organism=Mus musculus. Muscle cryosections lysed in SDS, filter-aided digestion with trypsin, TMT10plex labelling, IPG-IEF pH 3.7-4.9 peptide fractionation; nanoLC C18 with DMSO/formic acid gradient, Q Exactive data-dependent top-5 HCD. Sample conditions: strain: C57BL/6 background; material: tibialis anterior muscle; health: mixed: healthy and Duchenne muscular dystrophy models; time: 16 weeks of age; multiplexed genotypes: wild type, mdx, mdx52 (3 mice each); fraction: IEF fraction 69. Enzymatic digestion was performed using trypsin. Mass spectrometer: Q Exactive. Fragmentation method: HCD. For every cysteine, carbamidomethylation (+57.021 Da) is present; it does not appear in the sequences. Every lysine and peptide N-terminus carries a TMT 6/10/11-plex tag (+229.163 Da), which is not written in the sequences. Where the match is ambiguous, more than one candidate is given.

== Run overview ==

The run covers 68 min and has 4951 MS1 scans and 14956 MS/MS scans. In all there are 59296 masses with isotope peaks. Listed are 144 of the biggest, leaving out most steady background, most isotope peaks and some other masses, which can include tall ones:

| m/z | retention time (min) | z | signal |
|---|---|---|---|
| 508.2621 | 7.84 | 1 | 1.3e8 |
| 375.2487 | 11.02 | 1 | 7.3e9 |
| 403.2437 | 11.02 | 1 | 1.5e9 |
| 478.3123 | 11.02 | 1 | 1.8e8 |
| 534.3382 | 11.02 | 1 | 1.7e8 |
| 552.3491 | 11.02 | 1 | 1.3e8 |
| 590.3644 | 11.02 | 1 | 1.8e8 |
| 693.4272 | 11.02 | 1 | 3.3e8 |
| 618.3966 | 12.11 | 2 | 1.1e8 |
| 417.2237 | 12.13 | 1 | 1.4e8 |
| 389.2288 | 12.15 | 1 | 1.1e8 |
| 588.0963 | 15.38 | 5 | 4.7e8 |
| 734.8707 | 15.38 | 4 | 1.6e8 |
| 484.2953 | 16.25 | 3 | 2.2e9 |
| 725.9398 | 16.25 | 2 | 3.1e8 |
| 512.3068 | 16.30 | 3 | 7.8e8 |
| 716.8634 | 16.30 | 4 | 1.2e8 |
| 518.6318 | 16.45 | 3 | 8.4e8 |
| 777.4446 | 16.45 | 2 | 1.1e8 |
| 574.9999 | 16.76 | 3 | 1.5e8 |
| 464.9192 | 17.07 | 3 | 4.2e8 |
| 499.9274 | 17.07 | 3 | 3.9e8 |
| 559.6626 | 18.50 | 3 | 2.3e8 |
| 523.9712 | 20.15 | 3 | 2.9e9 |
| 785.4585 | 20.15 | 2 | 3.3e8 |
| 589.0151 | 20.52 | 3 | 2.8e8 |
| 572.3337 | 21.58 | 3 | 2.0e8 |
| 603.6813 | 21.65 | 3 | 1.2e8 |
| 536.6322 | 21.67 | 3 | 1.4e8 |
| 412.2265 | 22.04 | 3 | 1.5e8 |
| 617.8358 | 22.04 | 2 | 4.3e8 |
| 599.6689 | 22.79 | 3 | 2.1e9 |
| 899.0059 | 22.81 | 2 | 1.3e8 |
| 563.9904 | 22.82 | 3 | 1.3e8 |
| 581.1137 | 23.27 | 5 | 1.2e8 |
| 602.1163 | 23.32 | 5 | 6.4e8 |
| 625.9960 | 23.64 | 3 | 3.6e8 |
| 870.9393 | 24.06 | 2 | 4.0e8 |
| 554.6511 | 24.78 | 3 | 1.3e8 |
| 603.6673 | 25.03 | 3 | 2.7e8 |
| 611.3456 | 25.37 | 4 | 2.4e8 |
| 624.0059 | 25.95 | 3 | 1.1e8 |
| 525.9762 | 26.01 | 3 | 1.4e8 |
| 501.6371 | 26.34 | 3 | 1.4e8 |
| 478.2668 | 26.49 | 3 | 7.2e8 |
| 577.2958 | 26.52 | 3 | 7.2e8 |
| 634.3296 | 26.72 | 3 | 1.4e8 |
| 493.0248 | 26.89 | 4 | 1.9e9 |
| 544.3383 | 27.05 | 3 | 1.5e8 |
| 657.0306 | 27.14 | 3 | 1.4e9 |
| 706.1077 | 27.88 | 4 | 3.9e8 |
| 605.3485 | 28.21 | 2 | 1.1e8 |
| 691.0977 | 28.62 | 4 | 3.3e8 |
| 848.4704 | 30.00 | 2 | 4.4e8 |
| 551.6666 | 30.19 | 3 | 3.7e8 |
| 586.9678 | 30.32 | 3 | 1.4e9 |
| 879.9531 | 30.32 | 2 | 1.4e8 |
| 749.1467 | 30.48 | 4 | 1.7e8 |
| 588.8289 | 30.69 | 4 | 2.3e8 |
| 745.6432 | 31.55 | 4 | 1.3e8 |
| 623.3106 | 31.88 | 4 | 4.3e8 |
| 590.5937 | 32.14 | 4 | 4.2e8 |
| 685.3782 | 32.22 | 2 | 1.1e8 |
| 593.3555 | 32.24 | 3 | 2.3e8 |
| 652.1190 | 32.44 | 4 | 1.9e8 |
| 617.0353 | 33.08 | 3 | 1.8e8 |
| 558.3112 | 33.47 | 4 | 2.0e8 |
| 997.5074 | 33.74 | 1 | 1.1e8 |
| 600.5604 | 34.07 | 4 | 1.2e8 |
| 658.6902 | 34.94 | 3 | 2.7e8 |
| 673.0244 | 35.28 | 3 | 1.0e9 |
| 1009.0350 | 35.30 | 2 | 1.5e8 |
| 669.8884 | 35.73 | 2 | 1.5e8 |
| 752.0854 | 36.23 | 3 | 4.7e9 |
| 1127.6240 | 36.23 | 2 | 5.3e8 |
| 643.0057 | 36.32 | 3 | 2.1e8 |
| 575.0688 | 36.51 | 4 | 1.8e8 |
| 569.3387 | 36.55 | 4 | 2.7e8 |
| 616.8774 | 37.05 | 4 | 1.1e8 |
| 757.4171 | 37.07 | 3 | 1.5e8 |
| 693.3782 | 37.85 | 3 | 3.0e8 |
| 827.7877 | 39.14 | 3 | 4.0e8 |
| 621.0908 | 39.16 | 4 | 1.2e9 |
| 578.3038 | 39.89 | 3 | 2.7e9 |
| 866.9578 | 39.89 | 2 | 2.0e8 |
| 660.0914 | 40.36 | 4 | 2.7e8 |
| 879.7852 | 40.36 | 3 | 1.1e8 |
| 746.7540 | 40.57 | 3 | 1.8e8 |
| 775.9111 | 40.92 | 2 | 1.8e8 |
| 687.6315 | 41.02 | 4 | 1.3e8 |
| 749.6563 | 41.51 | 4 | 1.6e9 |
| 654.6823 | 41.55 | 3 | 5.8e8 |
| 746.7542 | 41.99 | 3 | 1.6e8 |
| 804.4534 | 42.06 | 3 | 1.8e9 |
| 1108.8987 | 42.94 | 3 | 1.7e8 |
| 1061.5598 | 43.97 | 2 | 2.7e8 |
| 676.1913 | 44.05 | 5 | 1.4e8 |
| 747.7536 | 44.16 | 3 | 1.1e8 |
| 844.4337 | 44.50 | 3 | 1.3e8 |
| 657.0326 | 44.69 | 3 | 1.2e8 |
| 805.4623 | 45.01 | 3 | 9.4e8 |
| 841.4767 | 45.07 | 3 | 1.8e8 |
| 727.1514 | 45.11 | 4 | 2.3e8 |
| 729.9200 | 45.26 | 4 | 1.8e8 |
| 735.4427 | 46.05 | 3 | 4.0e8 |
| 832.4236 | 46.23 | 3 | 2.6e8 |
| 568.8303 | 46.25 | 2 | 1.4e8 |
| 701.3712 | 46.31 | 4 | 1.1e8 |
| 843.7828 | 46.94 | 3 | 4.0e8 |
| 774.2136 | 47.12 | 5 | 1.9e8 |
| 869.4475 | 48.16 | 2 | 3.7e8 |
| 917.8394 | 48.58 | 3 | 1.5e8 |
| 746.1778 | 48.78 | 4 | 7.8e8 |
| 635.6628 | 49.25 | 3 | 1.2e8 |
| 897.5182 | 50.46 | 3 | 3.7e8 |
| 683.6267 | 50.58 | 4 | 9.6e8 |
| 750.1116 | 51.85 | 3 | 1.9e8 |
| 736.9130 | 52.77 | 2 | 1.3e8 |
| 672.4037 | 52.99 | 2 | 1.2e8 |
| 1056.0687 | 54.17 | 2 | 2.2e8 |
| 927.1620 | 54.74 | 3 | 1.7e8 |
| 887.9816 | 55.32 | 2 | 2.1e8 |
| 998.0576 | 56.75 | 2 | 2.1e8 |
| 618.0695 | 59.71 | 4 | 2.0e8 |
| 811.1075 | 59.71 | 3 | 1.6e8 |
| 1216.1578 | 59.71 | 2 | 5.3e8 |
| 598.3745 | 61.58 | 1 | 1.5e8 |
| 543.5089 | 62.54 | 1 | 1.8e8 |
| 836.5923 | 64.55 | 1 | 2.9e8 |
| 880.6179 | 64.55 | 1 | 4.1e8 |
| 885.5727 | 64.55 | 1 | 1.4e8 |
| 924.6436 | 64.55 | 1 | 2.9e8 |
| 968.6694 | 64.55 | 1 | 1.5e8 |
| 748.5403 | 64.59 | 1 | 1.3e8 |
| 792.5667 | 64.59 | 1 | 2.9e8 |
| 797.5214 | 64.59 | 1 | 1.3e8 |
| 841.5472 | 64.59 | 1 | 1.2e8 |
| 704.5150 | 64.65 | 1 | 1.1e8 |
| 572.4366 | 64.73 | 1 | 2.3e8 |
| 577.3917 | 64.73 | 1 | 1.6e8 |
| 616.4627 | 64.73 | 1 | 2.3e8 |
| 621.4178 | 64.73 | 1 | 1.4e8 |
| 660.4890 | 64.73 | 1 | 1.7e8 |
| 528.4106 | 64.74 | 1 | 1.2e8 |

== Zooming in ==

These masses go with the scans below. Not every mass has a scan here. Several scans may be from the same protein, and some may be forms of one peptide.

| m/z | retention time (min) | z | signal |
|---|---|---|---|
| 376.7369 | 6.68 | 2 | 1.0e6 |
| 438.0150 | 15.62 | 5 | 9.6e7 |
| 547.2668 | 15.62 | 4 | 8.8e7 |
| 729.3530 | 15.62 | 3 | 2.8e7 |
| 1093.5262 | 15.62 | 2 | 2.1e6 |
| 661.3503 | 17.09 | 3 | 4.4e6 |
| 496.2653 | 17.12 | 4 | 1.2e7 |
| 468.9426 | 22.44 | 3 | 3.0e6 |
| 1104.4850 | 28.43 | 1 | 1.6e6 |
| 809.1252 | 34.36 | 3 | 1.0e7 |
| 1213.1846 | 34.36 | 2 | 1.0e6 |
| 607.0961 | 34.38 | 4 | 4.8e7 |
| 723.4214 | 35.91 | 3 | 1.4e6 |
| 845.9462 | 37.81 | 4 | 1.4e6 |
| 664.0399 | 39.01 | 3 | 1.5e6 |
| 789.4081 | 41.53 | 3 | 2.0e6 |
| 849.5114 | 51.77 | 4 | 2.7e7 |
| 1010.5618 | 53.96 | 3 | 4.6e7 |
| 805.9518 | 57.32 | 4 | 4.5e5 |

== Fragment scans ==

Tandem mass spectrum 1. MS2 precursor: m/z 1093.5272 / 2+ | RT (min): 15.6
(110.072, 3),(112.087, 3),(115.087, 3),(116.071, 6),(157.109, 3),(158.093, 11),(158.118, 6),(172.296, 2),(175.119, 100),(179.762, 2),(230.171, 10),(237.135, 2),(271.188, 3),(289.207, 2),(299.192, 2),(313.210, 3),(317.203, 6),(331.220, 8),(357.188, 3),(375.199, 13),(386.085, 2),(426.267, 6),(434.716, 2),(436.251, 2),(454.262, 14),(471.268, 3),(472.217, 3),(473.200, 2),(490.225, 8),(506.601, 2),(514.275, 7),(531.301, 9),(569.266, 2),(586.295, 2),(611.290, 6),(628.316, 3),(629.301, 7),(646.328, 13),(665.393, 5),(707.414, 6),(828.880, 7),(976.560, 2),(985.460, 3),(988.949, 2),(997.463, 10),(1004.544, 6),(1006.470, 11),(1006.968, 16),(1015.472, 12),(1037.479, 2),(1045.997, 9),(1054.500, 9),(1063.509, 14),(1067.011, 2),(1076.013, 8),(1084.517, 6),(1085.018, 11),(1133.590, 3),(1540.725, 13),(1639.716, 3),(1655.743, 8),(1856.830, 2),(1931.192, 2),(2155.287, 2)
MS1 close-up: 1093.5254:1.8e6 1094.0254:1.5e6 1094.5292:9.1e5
Top hit: SHPRPAEEYEDDAERR, 99%
Source protein: Titin (Ttn, A2ASS6)
Assignments: 110.072 immonium H | 112.087 immonium R-NH3 | 157.109 y1-H2O+ | 158.093 y1-NH3+ | 175.119 y1+ | 230.171 cleaved tag | 289.207 a1+ | 313.210 y2-H2O+ | 317.203 b1+ | 331.220 y2+ | 357.188 internal-AER | 426.267 a2+ | 436.251 b2-H2O+ | 454.262 b2+ | 472.217 internal-DAER | 514.275 y4-NH3+ | 531.301 y4+ | 628.316 y5-H2O+ | 629.301 y5-NH3+ | 646.328 y5+ | 707.414 b4+ | 976.560 a7+ | 997.463 b15-H2O++ | 1004.544 b7+ | 1006.470 b15++ | 1006.968 b15++ 13C | 1084.517 parent-H2O++ | 1085.018 parent-NH3++ | 1133.590 b8+ | 1540.725 b11+ | 1655.743 b12+

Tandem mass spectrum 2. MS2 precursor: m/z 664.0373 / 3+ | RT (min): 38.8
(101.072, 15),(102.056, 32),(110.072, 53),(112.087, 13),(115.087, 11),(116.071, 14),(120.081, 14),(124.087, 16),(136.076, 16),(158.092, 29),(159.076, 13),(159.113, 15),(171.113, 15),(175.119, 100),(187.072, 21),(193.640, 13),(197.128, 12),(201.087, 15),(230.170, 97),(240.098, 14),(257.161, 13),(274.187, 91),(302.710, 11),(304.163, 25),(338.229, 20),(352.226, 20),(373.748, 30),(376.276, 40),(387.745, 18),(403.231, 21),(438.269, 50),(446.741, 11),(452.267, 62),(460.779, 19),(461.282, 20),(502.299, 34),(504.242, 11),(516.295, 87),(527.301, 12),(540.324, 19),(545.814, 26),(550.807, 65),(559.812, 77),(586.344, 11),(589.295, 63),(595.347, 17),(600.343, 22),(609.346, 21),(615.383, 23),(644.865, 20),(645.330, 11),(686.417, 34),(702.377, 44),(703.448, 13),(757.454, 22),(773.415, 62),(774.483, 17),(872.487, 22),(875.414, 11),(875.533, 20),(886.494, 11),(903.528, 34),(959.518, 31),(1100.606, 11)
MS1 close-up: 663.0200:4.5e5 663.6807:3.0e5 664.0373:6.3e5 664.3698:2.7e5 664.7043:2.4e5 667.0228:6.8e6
Top hit: RFVAAEQSVALGEEVR, 99%
Source protein: Heat shock 70 kDa protein 12B (Hspa12b, Q9CZJ2)
Assignments: 101.072 immonium Q | 102.056 immonium E | 112.087 immonium R-NH3 | 120.081 immonium F | 158.092 y1-NH3+ | 159.076 internal-GE-CO | 171.113 internal-VA | 175.119 y1+ | 187.072 internal-GE | 193.640 b1++ | 201.087 internal-AE | 230.170 cleaved tag | 257.161 y2-NH3+ | 274.187 y2+ | 352.226 b4++ | 387.745 b5++ | 403.231 y3+ | 452.267 b6++ | 516.295 b7++ | 550.807 b8-H2O++ | 559.812 b8++ | 589.295 y5+ | 600.343 b9-H2O++ | 609.346 b9++ | 615.383 b3-NH3+ | 644.865 b10++ | 686.417 b4-NH3+ | 702.377 y6+ | 703.448 b4+ | 757.454 b5-NH3+ | 773.415 y7+ | 774.483 b5+ | 872.487 y8+ | 875.533 a6+ | 886.494 b6-NH3+ | 903.528 b6+ | 959.518 y9+ | 1100.606 b8-H2O+

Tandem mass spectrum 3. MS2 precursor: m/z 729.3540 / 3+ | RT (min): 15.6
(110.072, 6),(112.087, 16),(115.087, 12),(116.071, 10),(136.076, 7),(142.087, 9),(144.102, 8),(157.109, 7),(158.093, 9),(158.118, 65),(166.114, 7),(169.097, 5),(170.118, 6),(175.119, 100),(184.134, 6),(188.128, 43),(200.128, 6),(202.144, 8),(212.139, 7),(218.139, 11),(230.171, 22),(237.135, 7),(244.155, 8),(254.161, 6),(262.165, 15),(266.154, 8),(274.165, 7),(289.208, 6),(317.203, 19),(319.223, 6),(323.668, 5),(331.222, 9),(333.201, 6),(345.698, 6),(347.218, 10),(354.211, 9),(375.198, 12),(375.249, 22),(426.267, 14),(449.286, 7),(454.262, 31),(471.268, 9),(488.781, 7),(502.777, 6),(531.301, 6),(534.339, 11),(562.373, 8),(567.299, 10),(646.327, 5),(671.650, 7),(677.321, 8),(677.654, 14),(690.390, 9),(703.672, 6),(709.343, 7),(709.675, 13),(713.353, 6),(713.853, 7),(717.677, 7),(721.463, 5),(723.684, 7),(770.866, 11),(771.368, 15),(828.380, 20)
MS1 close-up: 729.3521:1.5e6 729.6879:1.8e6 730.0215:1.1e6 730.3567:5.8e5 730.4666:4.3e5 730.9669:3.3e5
Same neutral mass as scan 1, at another charge and at about the same time. Recurring here: that scan's b1+, b2+, y1+, y2+, y4+ and y5+.
Top hit: SHPRPAEEYEDDAERR, 99%
Source protein: Titin (Ttn, A2ASS6)
Assignments: 110.072 immonium H | 112.087 immonium R-NH3 | 136.076 immonium Y | 157.109 y1-H2O+ | 158.093 y1-NH3+ | 166.114 y2++ | 169.097 internal-PA | 175.119 y1+ | 230.171 cleaved tag | 254.161 internal-PR | 266.154 y4++ | 289.208 a1+ | 317.203 b1+ | 323.668 y5++ | 331.222 y2+ | 345.698 b4-NH3++ | 354.211 b4++ | 426.267 a2+ | 454.262 b2+ | 502.777 b7++ | 531.301 y4+ | 567.299 b8++ | 646.327 y5+ | 690.390 b4-NH3+ | 713.353 b10++ | 713.853 b10++ 13C | 723.684 parent-NH3+++ | 770.866 b11++ | 771.368 b11++ 13C | 828.380 b12++

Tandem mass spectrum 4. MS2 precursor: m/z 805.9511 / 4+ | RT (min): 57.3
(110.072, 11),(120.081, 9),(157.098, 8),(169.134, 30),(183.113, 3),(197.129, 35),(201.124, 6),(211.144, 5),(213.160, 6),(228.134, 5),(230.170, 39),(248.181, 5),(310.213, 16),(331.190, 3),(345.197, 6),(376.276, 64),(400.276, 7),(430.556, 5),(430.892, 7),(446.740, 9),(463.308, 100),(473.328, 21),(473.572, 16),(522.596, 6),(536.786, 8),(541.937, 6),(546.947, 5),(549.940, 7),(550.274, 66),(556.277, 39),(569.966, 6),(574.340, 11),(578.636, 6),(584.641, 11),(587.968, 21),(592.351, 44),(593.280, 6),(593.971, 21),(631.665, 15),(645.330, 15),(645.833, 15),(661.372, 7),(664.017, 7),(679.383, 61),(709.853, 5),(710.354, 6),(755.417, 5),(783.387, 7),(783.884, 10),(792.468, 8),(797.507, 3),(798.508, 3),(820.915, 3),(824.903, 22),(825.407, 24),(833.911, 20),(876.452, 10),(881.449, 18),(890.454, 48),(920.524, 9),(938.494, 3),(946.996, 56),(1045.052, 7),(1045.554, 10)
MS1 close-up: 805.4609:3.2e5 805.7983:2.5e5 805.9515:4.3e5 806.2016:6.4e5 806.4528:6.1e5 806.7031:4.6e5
Top hit: AM(diox)ESHKDEFTIIPVLVGALSESK, 90%
Source protein: Protein MEMO1 (Memo1, Q91VH6)
Assignments: 110.072 immonium H | 120.081 immonium F | 157.098 internal-VG | 169.134 internal-PV-CO | 183.113 internal-LS-H2O | 197.129 internal-PV | 201.124 internal-LS | 211.144 internal-IP | 213.160 internal-VL | 228.134 internal-VGA | 230.170 cleaved tag | 310.213 internal-IPV | 331.190 y4-H2O++ | 376.276 y1+ | 430.556 b7+++ | 430.892 b7+++ 13C | 463.308 y2+ | 473.572 b8+++ | 522.596 b9+++ | 556.277 b10+++ | 574.340 y3-H2O+ | 592.351 y3+ | 593.280 b3+ | 593.971 b11+++ | 631.665 b12+++ | 645.330 b7++ | 645.833 b7++ 13C | 661.372 y4-H2O+ | 664.017 b13+++ | 679.383 y4+ | 709.853 b8++ | 710.354 b8++ 13C | 783.387 b9++ | 783.884 b9++ 13C | 792.468 y5+ | 824.903 b10-H2O++ | 825.407 b10-H2O++ 13C | 833.911 b10++ | 881.449 b11-H2O++ | 890.454 b11++ | 920.524 y7+ | 946.996 b12++ | 1045.052 b14++ | 1045.554 b14++ 13C

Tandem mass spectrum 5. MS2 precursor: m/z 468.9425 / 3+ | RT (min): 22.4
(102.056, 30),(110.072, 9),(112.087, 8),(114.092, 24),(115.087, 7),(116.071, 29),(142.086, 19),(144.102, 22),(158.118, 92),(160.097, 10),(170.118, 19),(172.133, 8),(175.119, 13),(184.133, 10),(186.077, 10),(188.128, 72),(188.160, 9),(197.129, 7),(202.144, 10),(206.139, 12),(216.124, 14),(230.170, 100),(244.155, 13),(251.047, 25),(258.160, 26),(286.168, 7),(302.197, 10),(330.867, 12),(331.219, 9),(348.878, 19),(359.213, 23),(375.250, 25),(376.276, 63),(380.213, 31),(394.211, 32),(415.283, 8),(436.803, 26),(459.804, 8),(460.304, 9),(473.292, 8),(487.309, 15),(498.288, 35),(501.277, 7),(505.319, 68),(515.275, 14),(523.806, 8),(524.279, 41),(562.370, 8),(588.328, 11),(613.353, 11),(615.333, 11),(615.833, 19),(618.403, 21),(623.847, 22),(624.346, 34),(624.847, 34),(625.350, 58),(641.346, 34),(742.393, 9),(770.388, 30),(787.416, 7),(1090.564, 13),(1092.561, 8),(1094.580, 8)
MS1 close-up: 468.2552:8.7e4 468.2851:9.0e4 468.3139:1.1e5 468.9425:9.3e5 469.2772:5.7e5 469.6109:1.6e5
Top hit: ERE(me)EIEK, 80%; or EREE(me)IEK, 10%
Source protein: 28 kDa heat- and acid-stable phosphoprotein (Pdap1, Q3UHX2)
Assignments (top candidate): 102.056 immonium E | 112.087 immonium R-NH3 | 230.170 cleaved tag | 244.155 y2-H2O++ | 258.160 b2++ | 331.219 a1+ | 359.213 b1+ | 376.276 y1+ | 394.211 b4++ | 487.309 y2-H2O+ | 498.288 b2-NH3+ | 505.319 y2+ | 515.275 b6++ | 523.806 y6++ | 618.403 y3+ | 641.346 b3-NH3+ | 770.388 b4-NH3+ | 787.416 b4+

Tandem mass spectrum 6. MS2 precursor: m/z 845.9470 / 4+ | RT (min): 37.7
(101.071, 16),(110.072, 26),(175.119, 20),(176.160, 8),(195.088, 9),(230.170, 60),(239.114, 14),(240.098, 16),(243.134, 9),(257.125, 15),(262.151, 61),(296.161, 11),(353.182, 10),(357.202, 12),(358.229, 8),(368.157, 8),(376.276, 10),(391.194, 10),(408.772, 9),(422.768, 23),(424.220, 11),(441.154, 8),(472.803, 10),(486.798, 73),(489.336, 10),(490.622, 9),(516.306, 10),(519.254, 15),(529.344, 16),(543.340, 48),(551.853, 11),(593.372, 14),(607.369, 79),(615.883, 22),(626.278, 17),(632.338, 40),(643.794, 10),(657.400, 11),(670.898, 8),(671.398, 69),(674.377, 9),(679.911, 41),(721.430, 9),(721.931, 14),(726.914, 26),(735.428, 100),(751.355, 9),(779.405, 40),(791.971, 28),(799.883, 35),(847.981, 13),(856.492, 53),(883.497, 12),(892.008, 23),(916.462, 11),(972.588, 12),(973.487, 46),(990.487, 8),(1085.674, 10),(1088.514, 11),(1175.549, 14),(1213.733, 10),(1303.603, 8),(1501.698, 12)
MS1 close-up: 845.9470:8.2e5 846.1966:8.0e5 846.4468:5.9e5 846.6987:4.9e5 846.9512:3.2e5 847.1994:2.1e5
Top hit: QKEQLQQQLEAPPTQSDGHFLQESR, 99%
Source protein: Syncoilin (Sync, Q9EPM5)
Assignments: 101.071 immonium Q | 110.072 immonium H | 175.119 y1+ | 195.088 internal-GH | 230.170 cleaved tag | 243.134 internal-LE | 257.125 internal-QQ | 262.151 y2+ | 296.161 internal-PPT | 358.229 b1+ | 391.194 y3+ | 422.768 b3++ | 424.220 internal-PPTQ | 486.798 b4++ | 519.254 y4+ | 543.340 b5++ | 607.369 b6++ | 626.278 internal-PPTQSD | 632.338 y5+ | 643.794 y11-NH3++ | 671.398 b7++ | 726.914 b8-NH3++ | 735.428 b8++ | 751.355 y13++ | 779.405 y6+ | 791.971 b9++ | 799.883 y14++ | 847.981 b10-NH3++ | 856.492 b10++ | 883.497 b11-NH3++ | 892.008 b11++ | 916.462 y7+ | 972.588 b4+ | 973.487 y8+ | 1085.674 b5+ | 1088.514 y9+ | 1175.549 y10+ | 1213.733 b6+ | 1303.603 y11+ | 1501.698 y13+

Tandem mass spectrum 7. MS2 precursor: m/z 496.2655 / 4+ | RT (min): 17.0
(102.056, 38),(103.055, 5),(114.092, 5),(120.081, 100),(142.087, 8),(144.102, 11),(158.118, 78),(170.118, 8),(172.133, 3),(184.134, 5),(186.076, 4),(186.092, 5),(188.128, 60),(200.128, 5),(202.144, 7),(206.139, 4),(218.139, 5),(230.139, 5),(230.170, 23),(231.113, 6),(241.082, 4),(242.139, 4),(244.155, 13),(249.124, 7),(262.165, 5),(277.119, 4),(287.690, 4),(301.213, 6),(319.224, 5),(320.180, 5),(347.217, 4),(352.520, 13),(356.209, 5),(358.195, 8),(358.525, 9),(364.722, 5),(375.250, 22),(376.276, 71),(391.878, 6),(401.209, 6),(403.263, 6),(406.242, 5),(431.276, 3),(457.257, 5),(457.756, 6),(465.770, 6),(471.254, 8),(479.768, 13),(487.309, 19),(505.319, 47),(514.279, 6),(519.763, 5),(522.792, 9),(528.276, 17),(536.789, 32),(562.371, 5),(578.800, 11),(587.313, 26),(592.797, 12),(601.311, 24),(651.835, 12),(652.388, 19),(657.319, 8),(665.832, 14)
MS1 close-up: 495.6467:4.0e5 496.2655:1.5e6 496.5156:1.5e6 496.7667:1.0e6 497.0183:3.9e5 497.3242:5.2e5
Top hit: RRGETENEEFEK, 99%
Source protein: Caldesmon 1 (Cald1, E9QA16)
Assignments: 102.056 immonium E | 120.081 immonium F | 230.170 cleaved tag | 244.155 y2-H2O++ | 249.124 internal-EF-CO | 277.119 internal-EF | 320.180 b6+++ | 356.209 b4-NH3++ | 358.195 b7+++ | 364.722 b4++ | 376.276 y1+ | 401.209 b8+++ | 406.242 b5-H2O++ | 471.254 b6-NH3++ | 479.768 b6++ | 487.309 y2-H2O+ | 505.319 y2+ | 528.276 b7-NH3++ | 536.789 b7++ | 592.797 b8-NH3++ | 601.311 b8++ | 652.388 y3+ | 657.319 b9-NH3++ | 665.832 b9++

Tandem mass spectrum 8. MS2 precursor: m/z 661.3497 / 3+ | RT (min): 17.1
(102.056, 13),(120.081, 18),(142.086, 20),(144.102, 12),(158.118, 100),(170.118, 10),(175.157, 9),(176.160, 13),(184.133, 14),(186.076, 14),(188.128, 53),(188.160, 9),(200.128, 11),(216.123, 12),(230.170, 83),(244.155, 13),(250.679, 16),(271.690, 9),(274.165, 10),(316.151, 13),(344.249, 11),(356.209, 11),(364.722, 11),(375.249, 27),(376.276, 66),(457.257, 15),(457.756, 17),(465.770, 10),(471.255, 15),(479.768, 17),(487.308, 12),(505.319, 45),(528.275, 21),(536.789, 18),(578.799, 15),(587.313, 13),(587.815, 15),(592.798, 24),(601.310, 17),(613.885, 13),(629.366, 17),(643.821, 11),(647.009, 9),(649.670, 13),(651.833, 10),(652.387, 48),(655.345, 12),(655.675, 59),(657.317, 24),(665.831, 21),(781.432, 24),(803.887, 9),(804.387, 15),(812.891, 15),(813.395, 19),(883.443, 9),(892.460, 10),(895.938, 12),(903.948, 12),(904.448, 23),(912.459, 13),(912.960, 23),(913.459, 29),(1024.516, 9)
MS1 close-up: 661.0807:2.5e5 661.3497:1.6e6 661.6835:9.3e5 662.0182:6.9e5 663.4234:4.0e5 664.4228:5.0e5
The same neutral mass as scan 7, at another charge and at about the same time. Recurring here: scan 7's b4++, b6++, b7++, b8++, b9++, y1+, y2+ and y3+.
Top hit: RRGETENEEFEK, 99%
Source protein: Caldesmon 1 (Cald1, E9QA16)
Assignments: 102.056 immonium E | 120.081 immonium F | 230.170 cleaved tag | 244.155 y2-H2O++ | 271.690 b2++ | 356.209 b4-NH3++ | 364.722 b4++ | 376.276 y1+ | 471.255 b6-NH3++ | 479.768 b6++ | 487.308 y2-H2O+ | 505.319 y2+ | 528.275 b7-NH3++ | 536.789 b7++ | 592.798 b8-NH3++ | 601.310 b8++ | 652.387 y3+ | 655.345 parent-H2O+++ | 655.675 parent-NH3+++ | 657.317 b9-NH3++ | 665.831 b9++ | 781.432 y4+ | 803.887 b11++ | 804.387 b11++ 13C | 892.460 y5-H2O+ | 1024.516 y6+

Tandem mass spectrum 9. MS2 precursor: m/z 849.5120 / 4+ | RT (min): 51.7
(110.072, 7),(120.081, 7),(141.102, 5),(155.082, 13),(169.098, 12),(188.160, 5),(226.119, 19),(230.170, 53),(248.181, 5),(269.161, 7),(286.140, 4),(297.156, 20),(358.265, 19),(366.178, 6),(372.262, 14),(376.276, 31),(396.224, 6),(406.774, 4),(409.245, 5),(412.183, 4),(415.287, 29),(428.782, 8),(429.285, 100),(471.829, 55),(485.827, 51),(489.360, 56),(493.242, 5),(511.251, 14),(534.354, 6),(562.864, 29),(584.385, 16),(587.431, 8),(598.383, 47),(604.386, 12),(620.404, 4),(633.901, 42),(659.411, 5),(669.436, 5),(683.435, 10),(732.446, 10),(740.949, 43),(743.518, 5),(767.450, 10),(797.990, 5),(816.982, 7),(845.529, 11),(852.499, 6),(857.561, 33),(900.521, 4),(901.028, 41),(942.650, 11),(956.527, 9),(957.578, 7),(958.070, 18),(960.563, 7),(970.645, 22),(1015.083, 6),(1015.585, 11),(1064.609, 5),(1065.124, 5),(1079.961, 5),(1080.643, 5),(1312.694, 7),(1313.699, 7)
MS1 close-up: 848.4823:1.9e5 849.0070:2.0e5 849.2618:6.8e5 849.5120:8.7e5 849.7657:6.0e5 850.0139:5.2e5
Top hit: none found

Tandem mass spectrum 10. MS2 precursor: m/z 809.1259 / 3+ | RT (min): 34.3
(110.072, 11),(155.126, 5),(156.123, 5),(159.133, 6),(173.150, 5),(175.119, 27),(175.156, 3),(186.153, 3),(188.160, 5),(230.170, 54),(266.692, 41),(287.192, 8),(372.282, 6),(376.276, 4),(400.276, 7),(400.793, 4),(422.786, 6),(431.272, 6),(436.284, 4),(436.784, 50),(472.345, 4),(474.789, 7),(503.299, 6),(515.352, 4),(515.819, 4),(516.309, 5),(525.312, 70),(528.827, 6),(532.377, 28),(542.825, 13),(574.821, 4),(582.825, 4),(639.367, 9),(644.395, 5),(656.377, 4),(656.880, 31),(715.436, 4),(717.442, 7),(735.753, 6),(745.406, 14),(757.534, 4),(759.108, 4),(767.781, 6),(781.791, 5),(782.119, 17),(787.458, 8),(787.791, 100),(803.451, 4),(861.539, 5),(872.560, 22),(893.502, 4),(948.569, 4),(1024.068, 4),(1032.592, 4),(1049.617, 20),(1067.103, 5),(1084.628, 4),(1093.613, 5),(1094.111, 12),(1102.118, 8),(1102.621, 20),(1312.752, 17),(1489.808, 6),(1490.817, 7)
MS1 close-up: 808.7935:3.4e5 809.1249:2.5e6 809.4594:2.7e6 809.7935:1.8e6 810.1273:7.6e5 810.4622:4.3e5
Top hit: GLKDM(ox)ELDTSSIEKR, 99%
Source protein: Ryanodine receptor 1 (Ryr1, E9PZQ0)
Assignments: 175.119 y1+ | 230.170 cleaved tag | 266.692 y2++ | 287.192 b1+ | 372.282 a2+ | 400.276 b2+ | 431.272 y5++ | 436.784 b4++ | 474.789 y6++ | 515.352 y2-NH3+ | 516.309 y7-H2O++ | 525.312 y7++ | 532.377 y2+ | 574.821 b6++ | 582.825 y8++ | 639.367 y9++ | 644.395 y3-NH3+ | 757.534 b3+ | 787.791 parent-CH4SO+++ | 803.451 parent-NH3+++ | 861.539 y5+ | 872.560 b4+ | 948.569 y6+ | 1032.592 y7-NH3+ | 1049.617 y7+ | 1312.752 b8-CH4SO+ | 1489.808 y11-CH4SO+ | 1490.817 y11-CH4SO+ 13C

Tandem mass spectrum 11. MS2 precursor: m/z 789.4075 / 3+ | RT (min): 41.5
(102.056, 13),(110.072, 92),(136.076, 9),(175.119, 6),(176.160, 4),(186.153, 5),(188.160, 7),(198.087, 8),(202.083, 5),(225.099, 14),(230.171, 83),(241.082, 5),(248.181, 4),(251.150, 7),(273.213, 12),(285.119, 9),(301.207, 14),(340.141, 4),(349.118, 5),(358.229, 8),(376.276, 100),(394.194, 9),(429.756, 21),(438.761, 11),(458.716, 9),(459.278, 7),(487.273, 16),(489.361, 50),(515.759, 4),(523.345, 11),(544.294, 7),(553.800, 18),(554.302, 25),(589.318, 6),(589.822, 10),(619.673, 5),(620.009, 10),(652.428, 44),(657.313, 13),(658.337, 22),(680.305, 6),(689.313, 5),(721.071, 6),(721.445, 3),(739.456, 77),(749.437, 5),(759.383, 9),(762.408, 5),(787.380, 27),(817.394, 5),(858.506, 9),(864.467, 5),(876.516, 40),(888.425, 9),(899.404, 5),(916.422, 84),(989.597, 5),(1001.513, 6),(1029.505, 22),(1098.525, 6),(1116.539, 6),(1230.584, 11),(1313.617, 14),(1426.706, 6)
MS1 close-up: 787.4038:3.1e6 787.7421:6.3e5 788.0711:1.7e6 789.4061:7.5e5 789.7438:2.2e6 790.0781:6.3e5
Top hit: AGEGNEEISNM(ox)IHSYIK, 99%
Source protein: Kinesin-like protein KIF21A (Kif21a, Q9QXL2)
Assignments: 102.056 immonium E | 110.072 immonium H | 136.076 immonium Y | 202.083 internal-SN | 225.099 internal-HS | 230.171 cleaved tag | 251.150 internal-IH | 273.213 a1+ | 301.207 b1+ | 349.118 internal-SNM(ox) | 358.229 b2+ | 376.276 y1+ | 429.756 y5-H2O++ | 438.761 y5++ | 459.278 a3+ | 487.273 b3+ | 489.361 y2+ | 544.294 b4+ | 652.428 y3+ | 658.337 b5+ | 721.445 y4-H2O+ | 739.456 y4+ | 759.383 a6+ | 787.380 b6+ | 858.506 y5-H2O+ | 876.516 y5+ | 888.425 a7+ | 899.404 b7-NH3+ | 916.422 b7+ | 989.597 y6+ | 1001.513 a8+ | 1029.505 b8+ | 1098.525 b9-H2O+ | 1116.539 b9+ | 1230.584 b10+ | 1313.617 b11-CH4SO+ | 1426.706 b12-CH4SO+

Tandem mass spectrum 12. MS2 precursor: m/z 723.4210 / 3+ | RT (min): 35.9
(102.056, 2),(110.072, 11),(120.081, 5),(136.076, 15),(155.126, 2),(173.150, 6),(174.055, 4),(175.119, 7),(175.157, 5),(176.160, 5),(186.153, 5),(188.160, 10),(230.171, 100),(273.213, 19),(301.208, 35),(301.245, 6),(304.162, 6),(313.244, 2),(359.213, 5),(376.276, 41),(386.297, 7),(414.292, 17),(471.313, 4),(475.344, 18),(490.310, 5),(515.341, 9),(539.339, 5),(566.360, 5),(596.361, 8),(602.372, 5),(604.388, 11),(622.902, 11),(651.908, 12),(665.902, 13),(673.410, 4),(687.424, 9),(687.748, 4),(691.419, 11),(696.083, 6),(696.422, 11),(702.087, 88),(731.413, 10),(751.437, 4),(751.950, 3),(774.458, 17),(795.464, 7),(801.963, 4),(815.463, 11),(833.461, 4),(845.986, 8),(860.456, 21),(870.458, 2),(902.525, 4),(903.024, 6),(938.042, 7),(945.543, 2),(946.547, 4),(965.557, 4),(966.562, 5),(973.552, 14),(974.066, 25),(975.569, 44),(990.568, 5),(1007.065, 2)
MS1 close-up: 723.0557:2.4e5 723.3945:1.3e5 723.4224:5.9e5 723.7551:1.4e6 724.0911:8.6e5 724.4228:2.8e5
Top hit: ALTSEEIKM(ox)SEVK, 99%
Source protein: Titin (Ttn, A2ASS6)
Assignments: 102.056 immonium E | 230.171 cleaved tag | 273.213 a1+ | 301.208 b1+ | 376.276 y1+ | 386.297 a2+ | 414.292 b2+ | 475.344 y2+ | 515.341 b3+ | 602.372 b4+ | 604.388 y3+ | 665.902 b8++ | 673.410 y4-H2O+ | 691.419 y4+ | 702.087 parent-CH4SO+++ | 731.413 b5+ | 774.458 y5-CH4SO+ | 860.456 b6+

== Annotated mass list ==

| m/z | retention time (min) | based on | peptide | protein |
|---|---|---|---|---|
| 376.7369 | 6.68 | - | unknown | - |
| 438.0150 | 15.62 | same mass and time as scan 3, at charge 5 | SHPRPAEEYEDDAERR | Ttn |
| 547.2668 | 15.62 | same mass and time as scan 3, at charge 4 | SHPRPAEEYEDDAERR | Ttn |
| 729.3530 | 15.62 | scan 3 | SHPRPAEEYEDDAERR | Ttn |
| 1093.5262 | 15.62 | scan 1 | SHPRPAEEYEDDAERR | Ttn |
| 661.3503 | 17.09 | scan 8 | RRGETENEEFEK | Cald1 |
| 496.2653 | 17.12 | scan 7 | RRGETENEEFEK | Cald1 |
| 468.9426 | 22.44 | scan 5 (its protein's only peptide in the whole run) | ERE(me)EIEK (site uncertain) | Pdap1 (rests on one peptide) |
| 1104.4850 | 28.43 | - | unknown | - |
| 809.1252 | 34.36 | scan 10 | GLKDM(ox)ELDTSSIEKR | Ryr1 |
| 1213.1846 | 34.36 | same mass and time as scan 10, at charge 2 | GLKDM(ox)ELDTSSIEKR | Ryr1 |
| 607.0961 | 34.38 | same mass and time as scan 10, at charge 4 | GLKDM(ox)ELDTSSIEKR | Ryr1 |
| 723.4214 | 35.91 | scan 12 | ALTSEEIKM(ox)SEVK | Ttn |
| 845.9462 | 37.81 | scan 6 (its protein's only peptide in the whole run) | QKEQLQQQLEAPPTQSDGHFLQESR | Sync (rests on one peptide) |
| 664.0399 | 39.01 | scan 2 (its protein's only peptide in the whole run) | RFVAAEQSVALGEEVR | Hspa12b (rests on one peptide) |
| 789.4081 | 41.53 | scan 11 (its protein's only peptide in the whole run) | AGEGNEEISNM(ox)IHSYIK | Kif21a (rests on one peptide) |
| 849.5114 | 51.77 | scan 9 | unknown | - |
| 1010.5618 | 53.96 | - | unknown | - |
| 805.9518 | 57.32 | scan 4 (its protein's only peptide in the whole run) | AM(diox)ESHKDEFTIIPVLVGALSESK | Memo1 (rests on one peptide) |

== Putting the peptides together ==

- Scans 1, 3 and 12: 2 peptides of Titin (Ttn, A2ASS6). These scans cover residues 34081-34096 and 34765-34777 of its 35213 residues.